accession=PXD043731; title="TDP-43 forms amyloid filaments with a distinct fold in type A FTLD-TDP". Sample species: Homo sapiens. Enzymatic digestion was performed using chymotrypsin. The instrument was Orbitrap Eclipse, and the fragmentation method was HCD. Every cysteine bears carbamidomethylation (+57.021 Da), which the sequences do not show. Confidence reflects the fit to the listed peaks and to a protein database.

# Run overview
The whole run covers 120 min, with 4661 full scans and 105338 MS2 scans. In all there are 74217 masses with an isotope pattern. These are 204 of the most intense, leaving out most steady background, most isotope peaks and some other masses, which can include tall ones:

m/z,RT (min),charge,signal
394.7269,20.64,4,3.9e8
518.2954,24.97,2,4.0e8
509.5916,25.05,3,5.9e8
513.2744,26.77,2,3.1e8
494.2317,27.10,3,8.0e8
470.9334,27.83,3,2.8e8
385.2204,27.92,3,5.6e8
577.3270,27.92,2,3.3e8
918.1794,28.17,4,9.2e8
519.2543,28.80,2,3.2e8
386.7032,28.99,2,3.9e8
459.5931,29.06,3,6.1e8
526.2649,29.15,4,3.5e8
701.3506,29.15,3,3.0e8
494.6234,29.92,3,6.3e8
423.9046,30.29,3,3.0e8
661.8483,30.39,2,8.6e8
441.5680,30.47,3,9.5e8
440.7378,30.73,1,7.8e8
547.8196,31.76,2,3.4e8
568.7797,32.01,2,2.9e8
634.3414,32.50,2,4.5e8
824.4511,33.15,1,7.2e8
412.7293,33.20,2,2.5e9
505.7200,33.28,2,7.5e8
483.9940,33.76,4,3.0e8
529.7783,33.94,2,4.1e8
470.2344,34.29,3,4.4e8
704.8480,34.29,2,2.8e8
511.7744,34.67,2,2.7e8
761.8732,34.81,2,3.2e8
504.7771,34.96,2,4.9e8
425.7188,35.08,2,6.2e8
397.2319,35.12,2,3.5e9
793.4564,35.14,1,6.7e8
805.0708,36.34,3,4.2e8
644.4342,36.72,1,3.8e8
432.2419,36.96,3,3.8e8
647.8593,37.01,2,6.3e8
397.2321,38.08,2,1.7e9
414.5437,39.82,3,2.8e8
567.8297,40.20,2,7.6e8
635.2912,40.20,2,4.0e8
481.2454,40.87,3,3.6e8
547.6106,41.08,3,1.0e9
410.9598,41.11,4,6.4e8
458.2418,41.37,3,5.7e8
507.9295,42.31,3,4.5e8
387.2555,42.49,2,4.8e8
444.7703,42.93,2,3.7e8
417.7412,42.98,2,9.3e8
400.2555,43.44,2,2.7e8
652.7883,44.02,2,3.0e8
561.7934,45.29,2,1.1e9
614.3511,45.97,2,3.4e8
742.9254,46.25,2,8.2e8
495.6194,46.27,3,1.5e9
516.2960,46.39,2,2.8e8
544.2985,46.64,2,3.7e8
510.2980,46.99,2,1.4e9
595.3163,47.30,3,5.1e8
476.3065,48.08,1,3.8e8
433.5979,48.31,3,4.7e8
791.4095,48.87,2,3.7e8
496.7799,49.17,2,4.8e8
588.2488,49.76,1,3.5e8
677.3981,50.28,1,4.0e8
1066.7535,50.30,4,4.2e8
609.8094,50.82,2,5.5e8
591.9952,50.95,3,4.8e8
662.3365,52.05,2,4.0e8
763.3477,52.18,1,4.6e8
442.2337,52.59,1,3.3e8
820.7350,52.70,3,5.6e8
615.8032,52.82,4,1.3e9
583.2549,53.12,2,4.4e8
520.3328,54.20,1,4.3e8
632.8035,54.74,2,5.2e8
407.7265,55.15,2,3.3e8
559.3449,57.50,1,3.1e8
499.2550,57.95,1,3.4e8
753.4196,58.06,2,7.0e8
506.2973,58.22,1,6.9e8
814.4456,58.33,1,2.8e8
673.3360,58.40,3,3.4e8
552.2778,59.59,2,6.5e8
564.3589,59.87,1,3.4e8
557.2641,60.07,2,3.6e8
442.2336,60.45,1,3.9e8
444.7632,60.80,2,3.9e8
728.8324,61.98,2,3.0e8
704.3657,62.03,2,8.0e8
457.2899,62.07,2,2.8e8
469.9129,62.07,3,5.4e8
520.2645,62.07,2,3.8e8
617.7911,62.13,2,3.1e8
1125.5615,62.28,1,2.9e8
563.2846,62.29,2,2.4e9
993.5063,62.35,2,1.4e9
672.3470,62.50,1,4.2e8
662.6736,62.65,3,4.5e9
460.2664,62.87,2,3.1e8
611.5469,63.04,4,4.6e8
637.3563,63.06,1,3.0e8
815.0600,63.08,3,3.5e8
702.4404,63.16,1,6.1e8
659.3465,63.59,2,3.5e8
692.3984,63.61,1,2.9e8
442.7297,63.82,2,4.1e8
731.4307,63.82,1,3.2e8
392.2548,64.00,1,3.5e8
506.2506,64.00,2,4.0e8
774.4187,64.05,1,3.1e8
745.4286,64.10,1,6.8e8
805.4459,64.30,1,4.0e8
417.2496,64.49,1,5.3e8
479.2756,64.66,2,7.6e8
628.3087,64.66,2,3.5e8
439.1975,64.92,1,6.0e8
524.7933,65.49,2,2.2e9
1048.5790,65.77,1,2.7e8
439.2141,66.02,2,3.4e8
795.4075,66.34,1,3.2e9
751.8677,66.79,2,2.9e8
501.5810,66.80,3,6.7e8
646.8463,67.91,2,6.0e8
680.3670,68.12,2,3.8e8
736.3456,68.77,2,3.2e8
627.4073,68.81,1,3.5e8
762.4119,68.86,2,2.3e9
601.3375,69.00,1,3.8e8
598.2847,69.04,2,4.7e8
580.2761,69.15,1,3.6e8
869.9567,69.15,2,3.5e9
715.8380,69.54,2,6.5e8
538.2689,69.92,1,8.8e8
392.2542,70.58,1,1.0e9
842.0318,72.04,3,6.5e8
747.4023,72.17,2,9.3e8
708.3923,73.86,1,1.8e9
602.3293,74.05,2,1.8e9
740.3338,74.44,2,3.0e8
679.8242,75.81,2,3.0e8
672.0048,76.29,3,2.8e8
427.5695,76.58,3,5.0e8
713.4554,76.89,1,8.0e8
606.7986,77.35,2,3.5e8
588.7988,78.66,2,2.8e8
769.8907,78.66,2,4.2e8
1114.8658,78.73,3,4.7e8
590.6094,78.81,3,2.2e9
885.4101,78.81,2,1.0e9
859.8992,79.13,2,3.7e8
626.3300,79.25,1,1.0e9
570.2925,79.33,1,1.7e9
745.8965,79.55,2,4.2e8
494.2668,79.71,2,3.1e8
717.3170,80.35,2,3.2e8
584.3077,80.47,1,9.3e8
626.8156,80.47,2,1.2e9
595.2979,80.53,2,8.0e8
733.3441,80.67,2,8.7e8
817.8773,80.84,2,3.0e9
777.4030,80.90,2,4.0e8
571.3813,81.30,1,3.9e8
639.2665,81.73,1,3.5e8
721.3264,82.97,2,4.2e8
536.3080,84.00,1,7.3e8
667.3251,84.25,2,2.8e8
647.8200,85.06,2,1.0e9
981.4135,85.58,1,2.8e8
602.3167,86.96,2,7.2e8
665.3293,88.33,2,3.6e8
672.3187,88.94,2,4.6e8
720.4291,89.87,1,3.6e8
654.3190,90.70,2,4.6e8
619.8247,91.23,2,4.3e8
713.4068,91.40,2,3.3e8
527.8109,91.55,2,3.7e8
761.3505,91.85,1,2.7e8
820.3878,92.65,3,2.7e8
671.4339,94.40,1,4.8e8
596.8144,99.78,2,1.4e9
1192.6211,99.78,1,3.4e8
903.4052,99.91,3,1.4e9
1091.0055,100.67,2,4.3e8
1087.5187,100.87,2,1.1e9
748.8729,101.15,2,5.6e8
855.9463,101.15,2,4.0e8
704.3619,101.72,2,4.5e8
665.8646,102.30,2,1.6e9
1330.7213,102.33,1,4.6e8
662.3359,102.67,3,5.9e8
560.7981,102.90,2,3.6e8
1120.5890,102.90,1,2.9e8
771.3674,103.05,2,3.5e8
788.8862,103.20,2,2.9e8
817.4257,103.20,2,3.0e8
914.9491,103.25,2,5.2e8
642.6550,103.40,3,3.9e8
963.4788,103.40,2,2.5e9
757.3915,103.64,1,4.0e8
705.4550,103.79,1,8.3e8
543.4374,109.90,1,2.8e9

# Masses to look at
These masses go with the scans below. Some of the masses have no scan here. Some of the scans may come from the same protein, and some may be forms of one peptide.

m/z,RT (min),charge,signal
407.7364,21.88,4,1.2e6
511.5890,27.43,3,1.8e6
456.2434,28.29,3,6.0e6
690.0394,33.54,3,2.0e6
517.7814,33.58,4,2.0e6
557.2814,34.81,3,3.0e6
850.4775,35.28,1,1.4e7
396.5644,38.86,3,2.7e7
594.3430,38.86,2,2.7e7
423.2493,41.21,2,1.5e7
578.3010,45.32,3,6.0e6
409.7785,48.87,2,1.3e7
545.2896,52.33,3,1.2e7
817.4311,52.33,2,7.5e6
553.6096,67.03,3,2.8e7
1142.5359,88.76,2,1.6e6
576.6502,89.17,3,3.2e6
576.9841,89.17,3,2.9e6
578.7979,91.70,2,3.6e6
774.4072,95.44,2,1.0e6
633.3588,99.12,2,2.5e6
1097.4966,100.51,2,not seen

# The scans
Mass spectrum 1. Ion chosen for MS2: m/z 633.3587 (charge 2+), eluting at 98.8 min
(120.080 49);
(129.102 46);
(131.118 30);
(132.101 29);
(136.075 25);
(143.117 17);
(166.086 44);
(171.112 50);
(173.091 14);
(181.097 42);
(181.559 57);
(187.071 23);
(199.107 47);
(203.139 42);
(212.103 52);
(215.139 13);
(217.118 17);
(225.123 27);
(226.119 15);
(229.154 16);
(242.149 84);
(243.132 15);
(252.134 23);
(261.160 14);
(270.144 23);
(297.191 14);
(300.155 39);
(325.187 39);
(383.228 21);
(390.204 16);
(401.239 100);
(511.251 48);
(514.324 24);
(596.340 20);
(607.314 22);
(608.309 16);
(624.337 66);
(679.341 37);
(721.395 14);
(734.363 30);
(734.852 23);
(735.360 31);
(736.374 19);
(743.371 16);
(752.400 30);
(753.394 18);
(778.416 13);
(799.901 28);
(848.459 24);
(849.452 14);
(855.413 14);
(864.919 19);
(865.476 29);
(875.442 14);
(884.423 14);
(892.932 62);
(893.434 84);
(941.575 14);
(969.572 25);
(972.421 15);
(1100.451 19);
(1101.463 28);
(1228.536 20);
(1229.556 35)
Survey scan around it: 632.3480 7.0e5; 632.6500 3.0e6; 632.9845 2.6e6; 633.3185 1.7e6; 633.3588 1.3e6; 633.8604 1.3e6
Annotation: y1 +L at 132.101, y2 +A at 203.139, y4 +PT at 401.239, y5 +L at 514.324, b2 +IQ at 242.149, b7 at 752.400, b8 +L at 865.476, y4-H2O at 383.228, b2-NH3 at 225.123, b7-NH3 at 735.360, internal-PTA-H2O at 252.134, internal-PTA at 270.144, internal-IGE at 300.155, internal-PNI at 325.187, internal-PNIGE at 511.251, internal-PNIGEL at 624.337
Putative peptide: IQPNIGELPTAL [probable, 90%]
Source protein: Cytoskeleton-associated protein 5 (CKAP5, Q14008)

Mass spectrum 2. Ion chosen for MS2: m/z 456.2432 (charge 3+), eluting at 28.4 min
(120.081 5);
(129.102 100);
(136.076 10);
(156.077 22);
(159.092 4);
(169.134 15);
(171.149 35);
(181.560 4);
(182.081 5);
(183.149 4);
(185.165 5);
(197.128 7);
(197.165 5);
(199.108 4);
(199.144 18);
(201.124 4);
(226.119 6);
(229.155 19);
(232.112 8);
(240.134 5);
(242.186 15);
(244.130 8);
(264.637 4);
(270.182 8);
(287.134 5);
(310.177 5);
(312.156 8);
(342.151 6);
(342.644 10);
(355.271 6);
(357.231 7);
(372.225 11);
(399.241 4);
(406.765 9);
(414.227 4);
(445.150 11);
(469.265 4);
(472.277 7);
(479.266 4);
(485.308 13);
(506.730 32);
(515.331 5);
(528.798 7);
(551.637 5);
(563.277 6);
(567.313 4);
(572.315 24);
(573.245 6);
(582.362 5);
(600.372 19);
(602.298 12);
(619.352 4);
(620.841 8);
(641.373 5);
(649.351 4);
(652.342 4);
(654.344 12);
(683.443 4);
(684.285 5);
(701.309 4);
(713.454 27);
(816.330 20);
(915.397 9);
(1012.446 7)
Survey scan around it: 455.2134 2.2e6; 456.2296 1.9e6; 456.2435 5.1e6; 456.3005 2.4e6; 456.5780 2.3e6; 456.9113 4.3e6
Annotation: y1 +H at 156.077, y3 +CE at 445.150, y4 +K at 573.245, y5 +Q at 701.309, y6 +D at 816.330, y7 +V at 915.397, y8 +P at 1012.446, y8^2 at 506.730, y9^2 +L at 563.277, b2 +LK at 242.186, b3 +L at 355.271, y5-H2O^2 at 342.151, y5-NH3^2 at 342.644, b3-H2O^2 at 169.134, internal-PVD at 312.156
Putative peptide: LKLPVDQKCEH [secure, 99%]
Source protein: Cytoskeleton-associated protein 5 (CKAP5, Q14008)

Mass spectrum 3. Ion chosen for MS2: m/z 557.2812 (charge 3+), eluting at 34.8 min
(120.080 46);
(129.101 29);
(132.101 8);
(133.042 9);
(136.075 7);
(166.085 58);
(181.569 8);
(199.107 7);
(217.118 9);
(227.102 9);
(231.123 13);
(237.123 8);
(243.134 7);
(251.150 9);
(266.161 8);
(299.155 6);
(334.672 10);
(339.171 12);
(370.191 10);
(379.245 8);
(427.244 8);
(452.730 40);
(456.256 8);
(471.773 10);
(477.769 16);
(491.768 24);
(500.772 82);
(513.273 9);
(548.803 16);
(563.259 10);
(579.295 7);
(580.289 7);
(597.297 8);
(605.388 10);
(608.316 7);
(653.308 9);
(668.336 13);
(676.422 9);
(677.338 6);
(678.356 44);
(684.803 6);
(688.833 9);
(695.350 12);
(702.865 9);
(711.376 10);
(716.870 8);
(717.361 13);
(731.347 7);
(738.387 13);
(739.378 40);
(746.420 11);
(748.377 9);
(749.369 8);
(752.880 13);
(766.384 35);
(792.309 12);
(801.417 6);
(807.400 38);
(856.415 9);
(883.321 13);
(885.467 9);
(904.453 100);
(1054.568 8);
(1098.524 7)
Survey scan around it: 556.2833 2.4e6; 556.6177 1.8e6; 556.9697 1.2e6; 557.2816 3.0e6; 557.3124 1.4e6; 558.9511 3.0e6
Annotation: y1 +F at 166.085, y2 +A at 237.123, y5 +RDA at 579.295, y6 +V at 678.356, y7 +E at 807.400, y8 +P at 904.453, y8^2 at 452.730, b2 +KH at 266.161, b3 +I at 379.245, b5 +ND at 608.316, b6 +S at 695.350, b7 +A at 766.384, b13^2 at 717.361, b14^2 +A at 752.880, b6-H2O at 677.338, b6-H2O^2 at 339.171, b7-H2O at 748.377, a7 at 738.387, internal-PE-CO at 199.107, internal-PE at 227.102, internal-HI at 251.150, internal-PEVRD at 597.297, internal-PEVRDA at 668.336, immonium F at 120.080
Putative peptide: KHINDSAPEVRDAAF [secure, 99%]
Source protein: Cytoskeleton-associated protein 5 (CKAP5, Q14008)

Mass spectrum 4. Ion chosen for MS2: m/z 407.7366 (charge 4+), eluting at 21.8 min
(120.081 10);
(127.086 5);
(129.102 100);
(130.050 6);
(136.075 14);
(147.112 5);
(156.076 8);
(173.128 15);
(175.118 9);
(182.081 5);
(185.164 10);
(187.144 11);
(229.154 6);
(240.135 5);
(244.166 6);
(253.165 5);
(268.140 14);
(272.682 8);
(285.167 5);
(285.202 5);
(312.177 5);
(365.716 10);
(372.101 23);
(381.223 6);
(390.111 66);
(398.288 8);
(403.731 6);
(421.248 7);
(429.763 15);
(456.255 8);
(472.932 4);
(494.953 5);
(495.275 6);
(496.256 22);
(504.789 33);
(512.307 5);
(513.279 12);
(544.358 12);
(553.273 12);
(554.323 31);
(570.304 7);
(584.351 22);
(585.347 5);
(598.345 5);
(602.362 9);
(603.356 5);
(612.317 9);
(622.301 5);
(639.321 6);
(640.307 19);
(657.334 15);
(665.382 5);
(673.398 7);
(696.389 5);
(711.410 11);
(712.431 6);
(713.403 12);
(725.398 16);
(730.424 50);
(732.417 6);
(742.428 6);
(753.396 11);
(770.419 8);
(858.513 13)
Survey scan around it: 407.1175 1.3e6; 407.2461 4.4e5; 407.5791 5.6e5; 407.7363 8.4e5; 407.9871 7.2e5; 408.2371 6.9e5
Annotation: y4 at 544.358, y4^2 at 272.682, y5 +E at 673.398, y6 +G at 730.424, y6^2 at 365.716, y7 +K at 858.513, y7^2 at 429.763, b2 +QR at 285.167, b4 +LD at 513.279, b5 +G at 570.304, b6 +S at 657.334, b7 +I at 770.419, y1-NH3 at 130.050, y6-NH3 at 713.403, y7-NH3^2 at 421.248, b2-NH3 at 268.140, b3-NH3 at 381.223, b4-H2O at 495.275, b4-NH3 at 496.256, b5-NH3 at 553.273, b6-H2O at 639.321, b6-NH3 at 640.307, b7-NH3 at 753.396, a7 at 742.428, internal-LRK at 398.288, internal-GELR at 456.255
Putative peptide: QRLDGSIKGELRKQ [uncertain, 50%]; alternatively QRLDGSIKGEIRKQ [uncertain, 50%]
I/L variants: identical fragment masses.
Source protein: Chromodomain-helicase-DNA-binding protein 1 (CHD1, O14646) (or a close relative)

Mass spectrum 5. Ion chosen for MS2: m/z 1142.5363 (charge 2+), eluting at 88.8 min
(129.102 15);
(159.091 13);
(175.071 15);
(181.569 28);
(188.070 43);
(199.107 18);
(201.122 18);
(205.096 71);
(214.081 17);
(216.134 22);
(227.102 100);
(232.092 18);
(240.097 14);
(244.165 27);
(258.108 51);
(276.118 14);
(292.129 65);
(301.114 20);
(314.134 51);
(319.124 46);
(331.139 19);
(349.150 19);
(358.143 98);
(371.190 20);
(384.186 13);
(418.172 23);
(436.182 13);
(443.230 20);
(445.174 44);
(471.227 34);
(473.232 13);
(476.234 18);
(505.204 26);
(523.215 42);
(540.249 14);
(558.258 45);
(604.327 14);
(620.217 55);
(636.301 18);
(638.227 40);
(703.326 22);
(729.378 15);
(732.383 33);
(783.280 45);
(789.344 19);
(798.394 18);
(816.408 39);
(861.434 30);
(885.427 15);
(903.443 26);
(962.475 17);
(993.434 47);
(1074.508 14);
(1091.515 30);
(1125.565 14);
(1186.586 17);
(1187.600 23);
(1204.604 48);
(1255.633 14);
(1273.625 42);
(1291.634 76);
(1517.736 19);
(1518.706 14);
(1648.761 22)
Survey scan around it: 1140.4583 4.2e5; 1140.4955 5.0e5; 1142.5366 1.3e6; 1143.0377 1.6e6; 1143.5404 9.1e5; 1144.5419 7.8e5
Annotation: y1 +W at 205.096, y2 +S at 292.129, y3 +G at 349.150, y4 +S at 436.182, y5 +S at 523.215, y6 +I at 636.301, y9 +PEM at 993.434, b3 +STS at 276.118, b5 +IS at 476.234, b6 +K at 604.327, b7 +Q at 732.383, b8 +E at 861.434, b9 +T at 962.475, b10 +E at 1091.515, b11 +L at 1204.604, b12 +S at 1291.634, b14 +PE at 1517.736, b15 +M at 1648.761, y3-H2O at 331.139, y4-H2O at 418.172, y5-H2O at 505.204, b3-H2O at 258.108, b4-H2O at 371.190, b11-H2O at 1186.586, b12-H2O at 1273.625, internal-SS at 175.071, internal-PE-CO at 199.107, internal-SI at 201.122, internal-SSG-H2O at 214.081, internal-SK at 216.134, internal-PE at 227.102, internal-SSG at 232.092, internal-SPE at 314.134, internal-SSGS at 319.124, internal-PEM at 358.143, internal-SPEM at 445.174, internal-PEMI at 471.227, internal-SKQE at 473.232, internal-PEMIS at 558.258, immonium W at 159.091
Putative peptide: STSISKQETELSPEMISSGSW [secure, 99%]
Source protein: Phenylalanine--tRNA ligase alpha subunit (FARSA, Q9Y285)

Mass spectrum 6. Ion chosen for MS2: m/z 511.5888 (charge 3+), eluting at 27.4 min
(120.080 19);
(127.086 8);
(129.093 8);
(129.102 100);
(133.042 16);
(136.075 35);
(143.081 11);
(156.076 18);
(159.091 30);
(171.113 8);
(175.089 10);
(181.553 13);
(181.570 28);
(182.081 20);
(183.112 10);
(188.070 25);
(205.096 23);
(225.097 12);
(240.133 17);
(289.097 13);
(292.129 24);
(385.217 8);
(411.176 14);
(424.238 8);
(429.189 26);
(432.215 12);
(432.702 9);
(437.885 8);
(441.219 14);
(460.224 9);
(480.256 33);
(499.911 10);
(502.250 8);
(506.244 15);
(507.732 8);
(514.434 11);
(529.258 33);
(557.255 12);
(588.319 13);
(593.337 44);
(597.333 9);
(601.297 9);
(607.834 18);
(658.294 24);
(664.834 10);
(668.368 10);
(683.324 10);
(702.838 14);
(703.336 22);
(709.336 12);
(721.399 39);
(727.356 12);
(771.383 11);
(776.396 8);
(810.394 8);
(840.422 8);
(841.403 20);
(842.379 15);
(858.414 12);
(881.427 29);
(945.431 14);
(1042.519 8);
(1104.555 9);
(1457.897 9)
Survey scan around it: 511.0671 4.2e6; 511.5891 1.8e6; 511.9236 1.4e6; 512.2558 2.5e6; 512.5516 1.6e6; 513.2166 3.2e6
Annotation: y1 +W at 205.096, y2 +S at 292.129, y3 +H at 429.189, y4 +Q at 557.255, y5 +T at 658.294, y6 +L at 771.383, y7 +S at 858.414, y8 +S at 945.431, y12^2 at 702.838, b4 at 460.224, b5 +K at 588.319, b10 at 1104.555, b12^2 +HS at 664.834, y3-H2O at 411.176, b2-NH3 at 183.112, b9-NH3^2 at 480.256, immonium W at 159.091, y12^2 iso1 at 703.336
Putative peptide: KAMEKSSLTQHSW [secure, 99%]
Source protein: Telomeric repeat-binding factor 2-interacting protein 1 (TERF2IP, Q9NYB0)

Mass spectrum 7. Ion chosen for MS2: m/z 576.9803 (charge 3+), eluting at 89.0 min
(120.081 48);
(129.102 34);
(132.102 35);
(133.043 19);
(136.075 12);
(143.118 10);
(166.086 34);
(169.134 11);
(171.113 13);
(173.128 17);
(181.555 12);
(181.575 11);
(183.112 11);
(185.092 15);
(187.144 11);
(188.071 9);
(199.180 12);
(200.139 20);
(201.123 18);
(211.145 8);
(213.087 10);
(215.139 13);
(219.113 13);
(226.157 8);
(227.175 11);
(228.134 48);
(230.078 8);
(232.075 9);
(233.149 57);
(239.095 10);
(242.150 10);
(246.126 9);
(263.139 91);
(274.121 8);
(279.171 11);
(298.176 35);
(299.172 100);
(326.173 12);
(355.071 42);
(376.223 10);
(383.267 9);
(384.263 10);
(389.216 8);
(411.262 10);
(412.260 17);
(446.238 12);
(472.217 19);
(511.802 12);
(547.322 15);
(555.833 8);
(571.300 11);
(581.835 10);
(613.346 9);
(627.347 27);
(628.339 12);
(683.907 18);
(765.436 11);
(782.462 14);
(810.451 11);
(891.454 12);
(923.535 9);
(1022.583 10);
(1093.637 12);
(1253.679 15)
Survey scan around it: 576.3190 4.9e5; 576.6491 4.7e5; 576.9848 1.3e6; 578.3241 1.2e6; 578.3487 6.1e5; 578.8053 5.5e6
Annotation: y1 +L at 132.102, y2 +T at 233.149, b2 +DN at 230.078, b4 +KN at 472.217, b7 +PKI at 810.451, b8 +I at 923.535, b9 +V at 1022.583, b9^2 at 511.802, b10 +A at 1093.637, b10^2 at 547.322, b11 +C at 1253.679, b11^2 at 627.347, y2-H2O at 215.139, immonium C(cam) at 133.043
Putative peptide: DNKNPKIIVACIETL via the M+1 peak [probable, 90%]
Source protein: Cytoskeleton-associated protein 5 (CKAP5, Q14008)

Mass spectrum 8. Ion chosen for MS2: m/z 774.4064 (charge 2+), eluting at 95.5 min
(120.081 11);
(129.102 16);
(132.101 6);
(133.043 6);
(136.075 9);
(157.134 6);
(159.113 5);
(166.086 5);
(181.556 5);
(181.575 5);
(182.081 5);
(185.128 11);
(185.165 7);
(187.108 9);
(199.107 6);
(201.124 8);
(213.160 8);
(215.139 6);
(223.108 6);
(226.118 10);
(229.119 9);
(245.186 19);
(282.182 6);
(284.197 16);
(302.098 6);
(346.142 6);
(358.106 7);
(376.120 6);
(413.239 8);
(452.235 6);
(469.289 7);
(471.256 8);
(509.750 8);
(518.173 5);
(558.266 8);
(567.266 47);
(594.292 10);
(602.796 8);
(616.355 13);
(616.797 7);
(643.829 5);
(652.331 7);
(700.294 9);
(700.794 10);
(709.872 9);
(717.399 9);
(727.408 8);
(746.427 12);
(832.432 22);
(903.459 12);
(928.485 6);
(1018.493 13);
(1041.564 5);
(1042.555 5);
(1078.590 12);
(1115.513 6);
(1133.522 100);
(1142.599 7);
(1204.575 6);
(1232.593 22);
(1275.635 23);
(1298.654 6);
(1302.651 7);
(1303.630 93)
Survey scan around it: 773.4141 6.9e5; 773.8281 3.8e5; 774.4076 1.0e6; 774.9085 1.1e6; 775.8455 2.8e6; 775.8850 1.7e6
Annotation: y1 +L at 132.101, y2 +I at 245.186, b5 at 469.289, b6 +F at 616.355, b7 +T at 717.399, b8 +D at 832.432, b9 +A at 903.459, b9^2 at 452.235, b10 +D at 1018.493, b10^2 at 509.750, b11 +D at 1133.522, b11^2 at 567.266, b12 +V at 1232.593, b12^2 at 616.797, b13 +A at 1303.630, b11-H2O at 1115.513, b11-H2O^2 at 558.266, a13 at 1275.635, internal-IA-CO at 157.134, internal-IA at 185.128, internal-VAI at 284.197, internal-DAD at 302.098, immonium F at 120.081
Putative peptide: AGRIAFTDADDVAIL [secure, 99%]
Source protein: Telomeric repeat-binding factor 2-interacting protein 1 (TERF2IP, Q9NYB0)

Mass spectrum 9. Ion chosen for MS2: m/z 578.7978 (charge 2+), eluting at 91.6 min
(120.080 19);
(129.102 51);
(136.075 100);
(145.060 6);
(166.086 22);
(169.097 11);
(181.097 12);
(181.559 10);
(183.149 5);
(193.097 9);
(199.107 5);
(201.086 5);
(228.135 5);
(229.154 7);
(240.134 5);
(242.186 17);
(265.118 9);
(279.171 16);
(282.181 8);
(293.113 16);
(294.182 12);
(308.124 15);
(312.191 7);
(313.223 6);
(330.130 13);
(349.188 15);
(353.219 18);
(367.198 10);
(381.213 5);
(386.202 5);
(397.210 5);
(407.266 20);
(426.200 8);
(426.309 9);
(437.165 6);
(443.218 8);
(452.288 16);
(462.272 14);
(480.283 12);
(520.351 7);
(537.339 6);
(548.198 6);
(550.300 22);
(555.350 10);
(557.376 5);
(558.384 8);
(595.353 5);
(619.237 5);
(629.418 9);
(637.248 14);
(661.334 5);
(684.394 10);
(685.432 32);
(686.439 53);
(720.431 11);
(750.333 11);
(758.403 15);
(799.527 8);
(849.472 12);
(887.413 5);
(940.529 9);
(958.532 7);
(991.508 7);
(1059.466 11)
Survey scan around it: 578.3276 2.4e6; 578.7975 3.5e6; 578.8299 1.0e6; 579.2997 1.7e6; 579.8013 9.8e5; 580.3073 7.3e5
Annotation: y1 +F at 166.086, y2 +I at 279.171, y3 +K at 407.266, y4 +L at 520.351, y6 +EA at 720.431, y7 +E at 849.472, b2 +SG at 145.060, b3 +Y at 308.124, b4 +E at 437.165, b6 +EA at 637.248, b7 +L at 750.333, b9 +KI at 991.508, b5-H2O at 548.198, b6-H2O at 619.237, internal-ALK at 313.223, internal-EEA at 330.130, internal-ALKI at 426.309, immonium F at 120.080, immonium Y at 136.075
Putative peptide: SGYEEALKIF [secure, 99%]
Source protein: Cytoskeleton-associated protein 5 (CKAP5, Q14008)

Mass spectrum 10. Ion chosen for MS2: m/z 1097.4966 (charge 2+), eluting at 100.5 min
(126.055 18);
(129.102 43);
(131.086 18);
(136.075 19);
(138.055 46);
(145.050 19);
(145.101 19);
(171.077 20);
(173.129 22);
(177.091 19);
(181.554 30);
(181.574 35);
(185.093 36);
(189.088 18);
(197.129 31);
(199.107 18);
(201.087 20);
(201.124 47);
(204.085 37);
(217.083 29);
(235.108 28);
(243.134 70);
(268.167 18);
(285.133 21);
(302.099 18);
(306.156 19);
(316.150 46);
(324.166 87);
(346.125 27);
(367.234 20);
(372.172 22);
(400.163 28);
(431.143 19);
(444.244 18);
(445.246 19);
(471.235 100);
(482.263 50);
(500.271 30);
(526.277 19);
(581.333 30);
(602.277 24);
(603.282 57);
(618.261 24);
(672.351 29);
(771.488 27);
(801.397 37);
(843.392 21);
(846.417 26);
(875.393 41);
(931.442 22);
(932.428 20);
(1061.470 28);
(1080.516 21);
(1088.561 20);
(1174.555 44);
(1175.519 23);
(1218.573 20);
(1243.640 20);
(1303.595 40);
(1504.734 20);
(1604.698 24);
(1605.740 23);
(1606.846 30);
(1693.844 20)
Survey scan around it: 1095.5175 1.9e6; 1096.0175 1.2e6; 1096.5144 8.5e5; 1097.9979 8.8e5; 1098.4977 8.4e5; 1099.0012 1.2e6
Annotation: b2 +AE at 201.087, b6 at 618.261, b8 +KE at 875.393, b9 +W at 1061.470, b10 +L at 1174.555, b11 +E at 1303.595, b14 +GED at 1604.698, y2-H2O at 243.134, y3-H2O at 372.172
Putative peptide: AEQTGMKEWLEGEDLSEEL [probable, 90%]
Source protein: Cytoskeleton-associated protein 5 (CKAP5, Q14008)

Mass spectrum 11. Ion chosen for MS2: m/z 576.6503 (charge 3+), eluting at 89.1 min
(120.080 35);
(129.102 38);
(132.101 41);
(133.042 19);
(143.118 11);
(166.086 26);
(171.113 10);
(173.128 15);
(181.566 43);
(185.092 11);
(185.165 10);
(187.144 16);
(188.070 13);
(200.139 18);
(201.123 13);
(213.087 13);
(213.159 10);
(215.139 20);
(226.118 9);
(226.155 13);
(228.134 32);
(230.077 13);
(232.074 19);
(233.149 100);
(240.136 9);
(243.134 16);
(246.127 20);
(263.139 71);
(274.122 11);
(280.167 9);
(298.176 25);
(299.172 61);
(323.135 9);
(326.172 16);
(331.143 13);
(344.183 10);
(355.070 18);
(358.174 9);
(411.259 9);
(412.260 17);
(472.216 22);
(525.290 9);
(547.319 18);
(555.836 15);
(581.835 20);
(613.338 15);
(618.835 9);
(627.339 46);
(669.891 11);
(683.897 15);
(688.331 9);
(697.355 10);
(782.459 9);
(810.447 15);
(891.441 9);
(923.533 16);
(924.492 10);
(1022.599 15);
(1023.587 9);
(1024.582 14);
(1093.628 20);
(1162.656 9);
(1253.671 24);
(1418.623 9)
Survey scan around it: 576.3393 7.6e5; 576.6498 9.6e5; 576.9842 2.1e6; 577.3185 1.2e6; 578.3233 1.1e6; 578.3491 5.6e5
Annotation: y1 +L at 132.101, y2 +T at 233.149, b2 +DN at 230.077, b3 +K at 358.174, b4 +N at 472.216, b6 +PK at 697.355, b7 +I at 810.447, b8 +I at 923.533, b9 +V at 1022.599, b10 +A at 1093.628, b10^2 at 547.319, b11 +C at 1253.671, b11^2 at 627.339, y2-H2O at 215.139, y3-H2O at 344.183, y6-H2O at 688.331, b11-NH3^2 at 618.835, internal-VAC at 331.143, immonium C(cam) at 133.042
Putative peptide: DNKNPKIIVACIETL [secure, 99%]
Source protein: Cytoskeleton-associated protein 5 (CKAP5, Q14008)

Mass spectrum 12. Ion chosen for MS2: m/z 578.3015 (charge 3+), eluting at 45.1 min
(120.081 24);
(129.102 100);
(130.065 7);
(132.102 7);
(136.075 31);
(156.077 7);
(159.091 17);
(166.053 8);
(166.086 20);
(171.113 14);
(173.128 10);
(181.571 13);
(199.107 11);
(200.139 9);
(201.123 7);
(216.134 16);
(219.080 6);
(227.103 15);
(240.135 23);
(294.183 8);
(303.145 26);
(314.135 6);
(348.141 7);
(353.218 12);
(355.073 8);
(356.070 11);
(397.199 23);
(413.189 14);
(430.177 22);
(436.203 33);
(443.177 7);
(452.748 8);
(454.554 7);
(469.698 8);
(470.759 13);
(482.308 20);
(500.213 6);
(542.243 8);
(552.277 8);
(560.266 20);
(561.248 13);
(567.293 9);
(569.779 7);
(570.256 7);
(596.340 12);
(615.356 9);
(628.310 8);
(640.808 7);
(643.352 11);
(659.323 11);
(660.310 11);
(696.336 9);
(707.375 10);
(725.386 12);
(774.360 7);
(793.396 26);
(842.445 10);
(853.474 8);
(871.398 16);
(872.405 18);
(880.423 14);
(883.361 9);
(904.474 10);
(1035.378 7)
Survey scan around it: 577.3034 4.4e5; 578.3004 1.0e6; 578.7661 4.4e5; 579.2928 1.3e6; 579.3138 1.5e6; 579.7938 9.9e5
Annotation: y1 +F at 166.086, y2 +K at 294.183, y4 +WS at 567.293, y5 +E at 696.336, y6 +P at 793.396, y6^2 at 397.199, y7 +S at 880.423, b2 +[Gln->pyro-Glu]-QK at 240.135, b3 +I at 353.218, b5 +KD at 596.340, b6 +E at 725.386, b7 +K at 853.474, b8^2 +S at 470.759, b6-H2O at 707.375, internal-SPE at 314.135, internal-SPEW at 500.213, internal-PEWSK at 628.310, immonium F at 120.081, immonium W at 159.091
Putative peptide: [Gln->pyro-Glu]-QKIKDEKSPEWSKF [secure, 99%]
Source protein: Cytoskeleton-associated protein 5 (CKAP5, Q14008)

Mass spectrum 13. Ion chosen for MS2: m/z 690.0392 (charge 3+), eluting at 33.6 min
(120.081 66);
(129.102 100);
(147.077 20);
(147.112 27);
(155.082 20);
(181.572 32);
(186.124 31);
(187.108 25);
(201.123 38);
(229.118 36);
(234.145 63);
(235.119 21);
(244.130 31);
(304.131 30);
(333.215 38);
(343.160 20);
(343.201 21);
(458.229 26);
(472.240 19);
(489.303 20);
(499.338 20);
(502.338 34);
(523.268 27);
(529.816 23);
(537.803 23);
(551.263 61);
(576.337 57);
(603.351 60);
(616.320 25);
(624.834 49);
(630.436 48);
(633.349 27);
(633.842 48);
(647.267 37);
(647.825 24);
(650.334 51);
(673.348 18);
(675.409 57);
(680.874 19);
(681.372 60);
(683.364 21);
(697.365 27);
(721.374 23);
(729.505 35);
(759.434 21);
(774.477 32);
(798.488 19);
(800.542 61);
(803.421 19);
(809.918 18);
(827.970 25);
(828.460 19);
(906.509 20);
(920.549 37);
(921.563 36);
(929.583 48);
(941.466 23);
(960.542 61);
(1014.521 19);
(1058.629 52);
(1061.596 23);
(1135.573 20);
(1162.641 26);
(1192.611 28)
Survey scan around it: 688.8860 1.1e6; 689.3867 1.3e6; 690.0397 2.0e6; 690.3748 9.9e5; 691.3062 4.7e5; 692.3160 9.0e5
Annotation: y1 +K at 147.112, y2 +S at 234.145, y3 +V at 333.215, y5 +GV at 489.303, y6 +S at 576.337, y7 +V at 675.409, y8 +V at 774.477, y10 +GE at 960.542, y11 +T at 1061.596, y12 +T at 1162.641, y16^2 at 759.434, y17^2 +H at 827.970, b2 +VE at 229.118, b3 +N at 343.160, b5 +AH at 551.263, b6 +V at 650.334, b7 +A at 721.374, b13^2 at 647.825, b14^2 +V at 697.365, y1-H2O at 129.102, b17-H2O^2 at 809.918, a2 at 201.123, a5 at 523.268, internal-VSG at 244.130, internal-VVSG at 343.201
Putative peptide: VENAHVAGKTTGEVVSGVVSK [secure, 99%]
Source protein: Cytoskeleton-associated protein 5 (CKAP5, Q14008)

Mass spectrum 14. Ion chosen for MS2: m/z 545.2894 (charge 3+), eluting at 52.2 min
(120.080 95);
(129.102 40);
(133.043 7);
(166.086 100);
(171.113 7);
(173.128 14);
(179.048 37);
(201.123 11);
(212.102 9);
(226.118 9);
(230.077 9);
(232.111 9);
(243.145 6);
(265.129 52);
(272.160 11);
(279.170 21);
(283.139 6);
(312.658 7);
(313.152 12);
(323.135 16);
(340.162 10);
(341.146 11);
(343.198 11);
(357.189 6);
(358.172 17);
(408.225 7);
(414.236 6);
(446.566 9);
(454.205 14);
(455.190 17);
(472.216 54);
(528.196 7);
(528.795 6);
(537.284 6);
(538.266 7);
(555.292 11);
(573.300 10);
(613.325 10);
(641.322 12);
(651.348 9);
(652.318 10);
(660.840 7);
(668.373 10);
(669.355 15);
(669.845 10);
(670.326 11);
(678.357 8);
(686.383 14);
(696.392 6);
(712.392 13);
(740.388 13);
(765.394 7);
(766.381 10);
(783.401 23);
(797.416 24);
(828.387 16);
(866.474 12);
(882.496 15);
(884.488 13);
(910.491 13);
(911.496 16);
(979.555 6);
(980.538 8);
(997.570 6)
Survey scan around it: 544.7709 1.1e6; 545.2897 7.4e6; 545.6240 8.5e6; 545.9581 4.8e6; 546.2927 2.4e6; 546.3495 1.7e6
Annotation: y1 +F at 166.086, y2 +L at 279.170, b2 +DN at 230.077, b3 +K at 358.172, b4 +N at 472.216, b7 +PTI at 783.401, b8 +K at 911.496, b12^2 at 678.357, b3-H2O at 340.162, b3-NH3 at 341.146, b4-H2O at 454.205, b4-NH3 at 455.190, b7-H2O at 765.394, b7-NH3 at 766.381, internal-SL-CO at 173.128, internal-SL at 201.123, internal-NP at 212.102, internal-NK at 243.145, internal-NPT at 313.152, internal-NKN at 357.189, immonium F at 120.080
Putative peptide: DNKNPTIKQQTSLF [secure, 99%]
Source protein: Cytoskeleton-associated protein 5 (CKAP5, Q14008)

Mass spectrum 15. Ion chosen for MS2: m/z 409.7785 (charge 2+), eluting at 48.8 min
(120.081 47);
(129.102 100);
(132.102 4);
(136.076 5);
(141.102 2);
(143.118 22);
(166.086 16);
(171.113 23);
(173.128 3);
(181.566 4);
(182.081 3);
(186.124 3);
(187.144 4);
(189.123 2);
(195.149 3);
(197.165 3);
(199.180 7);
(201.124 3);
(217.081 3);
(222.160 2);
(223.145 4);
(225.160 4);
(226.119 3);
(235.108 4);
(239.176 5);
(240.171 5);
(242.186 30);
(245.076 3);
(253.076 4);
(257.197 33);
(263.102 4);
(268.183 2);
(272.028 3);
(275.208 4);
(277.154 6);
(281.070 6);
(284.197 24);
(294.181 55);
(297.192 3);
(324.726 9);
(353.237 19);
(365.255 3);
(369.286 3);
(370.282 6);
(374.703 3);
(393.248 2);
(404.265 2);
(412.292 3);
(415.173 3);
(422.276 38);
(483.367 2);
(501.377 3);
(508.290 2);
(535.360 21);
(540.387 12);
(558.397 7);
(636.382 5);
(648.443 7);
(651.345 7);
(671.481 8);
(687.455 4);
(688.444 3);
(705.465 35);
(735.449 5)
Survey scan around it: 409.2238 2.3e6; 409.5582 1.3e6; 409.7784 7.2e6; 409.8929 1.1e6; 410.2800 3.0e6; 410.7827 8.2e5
Annotation: y1 +F at 166.086, y2 +K at 294.181, y3 +K at 422.276, y4 +I at 535.360, y4^2 at 268.183, y5 +L at 648.443, y5^2 at 324.726, y6 +G at 705.465, y6^2 at 353.237, b2 +LG at 171.113, b3 +L at 284.197, y2-NH3 at 277.154, y3-H2O at 404.265, y6-NH3 at 688.444, a2 at 143.118, internal-IK at 242.186, internal-KK at 257.197, internal-IKK at 370.282, internal-GLIK at 412.292, internal-LIKK at 483.367, immonium F at 120.081
Putative peptide: LGLIKKF [probable, 95%]
Source protein: Cytoskeleton-associated protein 5 (CKAP5, Q14008)

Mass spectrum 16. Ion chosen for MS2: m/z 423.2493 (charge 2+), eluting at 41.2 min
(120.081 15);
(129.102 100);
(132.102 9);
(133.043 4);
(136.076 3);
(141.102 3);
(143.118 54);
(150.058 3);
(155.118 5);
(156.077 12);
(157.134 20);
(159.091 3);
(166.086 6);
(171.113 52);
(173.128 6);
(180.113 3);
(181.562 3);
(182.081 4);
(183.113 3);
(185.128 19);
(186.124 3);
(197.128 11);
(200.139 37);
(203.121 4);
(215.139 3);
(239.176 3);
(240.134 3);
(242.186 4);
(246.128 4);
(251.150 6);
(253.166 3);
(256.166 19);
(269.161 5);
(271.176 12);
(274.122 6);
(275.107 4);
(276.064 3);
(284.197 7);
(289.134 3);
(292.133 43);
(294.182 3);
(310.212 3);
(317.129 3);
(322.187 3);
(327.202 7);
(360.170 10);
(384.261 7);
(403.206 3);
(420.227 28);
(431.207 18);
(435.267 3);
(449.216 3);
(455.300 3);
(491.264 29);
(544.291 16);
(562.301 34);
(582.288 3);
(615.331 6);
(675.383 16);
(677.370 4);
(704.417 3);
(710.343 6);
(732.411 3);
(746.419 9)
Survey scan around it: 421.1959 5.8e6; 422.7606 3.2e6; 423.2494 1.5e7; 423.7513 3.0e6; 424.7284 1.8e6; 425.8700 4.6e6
Annotation: y1 +L at 132.102, y2 +C at 292.133, y3 +K at 420.227, y4 +A at 491.264, y5 +A at 562.301, y6 +L at 675.383, y7 +A at 746.419, b2 +VA at 171.113, b3 +L at 284.197, y2-H2O at 274.122, a2 at 143.118, internal-ALA at 256.166, internal-AAK at 271.176, internal-ALAA at 327.202, internal-AKC at 360.170, internal-LAAK at 384.261, internal-AAKC at 431.207, immonium C(cam) at 133.043
Putative peptide: VALAAKCL [secure, 99%]
Source protein: Cytoskeleton-associated protein 5 (CKAP5, Q14008)

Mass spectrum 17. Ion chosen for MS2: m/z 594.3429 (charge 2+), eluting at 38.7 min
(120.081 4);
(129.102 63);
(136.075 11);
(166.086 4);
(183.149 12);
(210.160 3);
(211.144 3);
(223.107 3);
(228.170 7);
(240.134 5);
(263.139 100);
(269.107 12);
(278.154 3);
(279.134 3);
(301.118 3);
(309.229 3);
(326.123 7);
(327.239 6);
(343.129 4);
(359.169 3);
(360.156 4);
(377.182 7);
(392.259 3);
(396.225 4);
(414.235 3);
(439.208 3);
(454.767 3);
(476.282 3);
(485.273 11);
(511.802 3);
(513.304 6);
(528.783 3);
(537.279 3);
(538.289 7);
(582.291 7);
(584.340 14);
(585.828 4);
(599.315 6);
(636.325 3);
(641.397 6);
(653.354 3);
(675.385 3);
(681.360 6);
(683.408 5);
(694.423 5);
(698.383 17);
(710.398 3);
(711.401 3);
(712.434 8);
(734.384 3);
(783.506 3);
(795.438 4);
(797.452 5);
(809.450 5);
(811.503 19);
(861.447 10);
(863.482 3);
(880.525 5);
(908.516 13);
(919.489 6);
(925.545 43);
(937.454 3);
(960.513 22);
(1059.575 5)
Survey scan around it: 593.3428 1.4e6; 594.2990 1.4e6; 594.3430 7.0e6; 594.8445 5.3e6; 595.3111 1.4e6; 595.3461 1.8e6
Annotation: y1 +F at 166.086, y2 +P at 263.139, y3 +N at 377.182, y6 +KAV at 675.385, y8 +GE at 861.447, y9 +V at 960.513, y10 +V at 1059.575, b2 +KV at 228.170, b3 +V at 327.239, b5 +GE at 513.304, b6 +K at 641.397, b7 +A at 712.434, b8 +V at 811.503, b9 +N at 925.545, b10^2 +P at 511.802, y3-H2O at 359.169, y3-NH3 at 360.156, b2-H2O at 210.160, b2-NH3 at 211.144, b3-H2O at 309.229, b7-H2O at 694.423, b9-NH3 at 908.516, b9-NH3^2 at 454.767, a8 at 783.506, precursor-NH3^2 at 585.828, internal-VGEK at 414.235, immonium F at 120.081
Putative peptide: KVVGEKAVNPF [secure, 99%]
Source protein: Cytoskeleton-associated protein 5 (CKAP5, Q14008)

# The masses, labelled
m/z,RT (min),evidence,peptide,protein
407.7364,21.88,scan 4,QRLDGSIKGELRKQ (I or L uncertain),CHD1 (or a close relative)
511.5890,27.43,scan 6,KAMEKSSLTQHSW,TERF2IP
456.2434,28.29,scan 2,LKLPVDQKCEH,CKAP5
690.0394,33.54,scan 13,VENAHVAGKTTGEVVSGVVSK,CKAP5
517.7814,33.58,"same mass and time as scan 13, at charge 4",VENAHVAGKTTGEVVSGVVSK,CKAP5
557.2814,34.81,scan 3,KHINDSAPEVRDAAF,CKAP5
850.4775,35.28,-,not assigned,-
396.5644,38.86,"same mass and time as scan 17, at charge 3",KVVGEKAVNPF,CKAP5
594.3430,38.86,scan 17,KVVGEKAVNPF,CKAP5
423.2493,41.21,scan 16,VALAAKCL,CKAP5
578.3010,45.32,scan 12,[Gln->pyro-Glu]-QKIKDEKSPEWSKF,CKAP5
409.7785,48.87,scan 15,LGLIKKF,CKAP5
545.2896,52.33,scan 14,DNKNPTIKQQTSLF,CKAP5
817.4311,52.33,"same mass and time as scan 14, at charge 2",DNKNPTIKQQTSLF,CKAP5
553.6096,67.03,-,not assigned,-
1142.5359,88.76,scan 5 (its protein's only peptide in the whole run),STSISKQETELSPEMISSGSW,FARSA (rests on one peptide)
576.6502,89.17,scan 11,DNKNPKIIVACIETL,CKAP5
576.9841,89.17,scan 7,DNKNPKIIVACIETL via the M+1 peak,CKAP5
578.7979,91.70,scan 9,SGYEEALKIF,CKAP5
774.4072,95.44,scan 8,AGRIAFTDADDVAIL,TERF2IP
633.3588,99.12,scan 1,IQPNIGELPTAL,CKAP5
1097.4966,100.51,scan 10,AEQTGMKEWLEGEDLSEEL,CKAP5

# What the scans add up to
- Scans 1, 2, 3, 7, 9, 10, 11, 12, 13, 14, 15, 16 and 17: 12 peptides of Cytoskeleton-associated protein 5 (CKAP5, Q14008). These scans cover residues 8-18, 26-56, 76-96, 134-148, 337-344, 406-419, 446-460, 468-478, 894-905 and 969-987 of its 2032 residues.
- Scans 6 and 8: 2 peptides of Telomeric repeat-binding factor 2-interacting protein 1 (TERF2IP, Q9NYB0). These scans cover residues 131-145 and 165-177 of its 399 residues.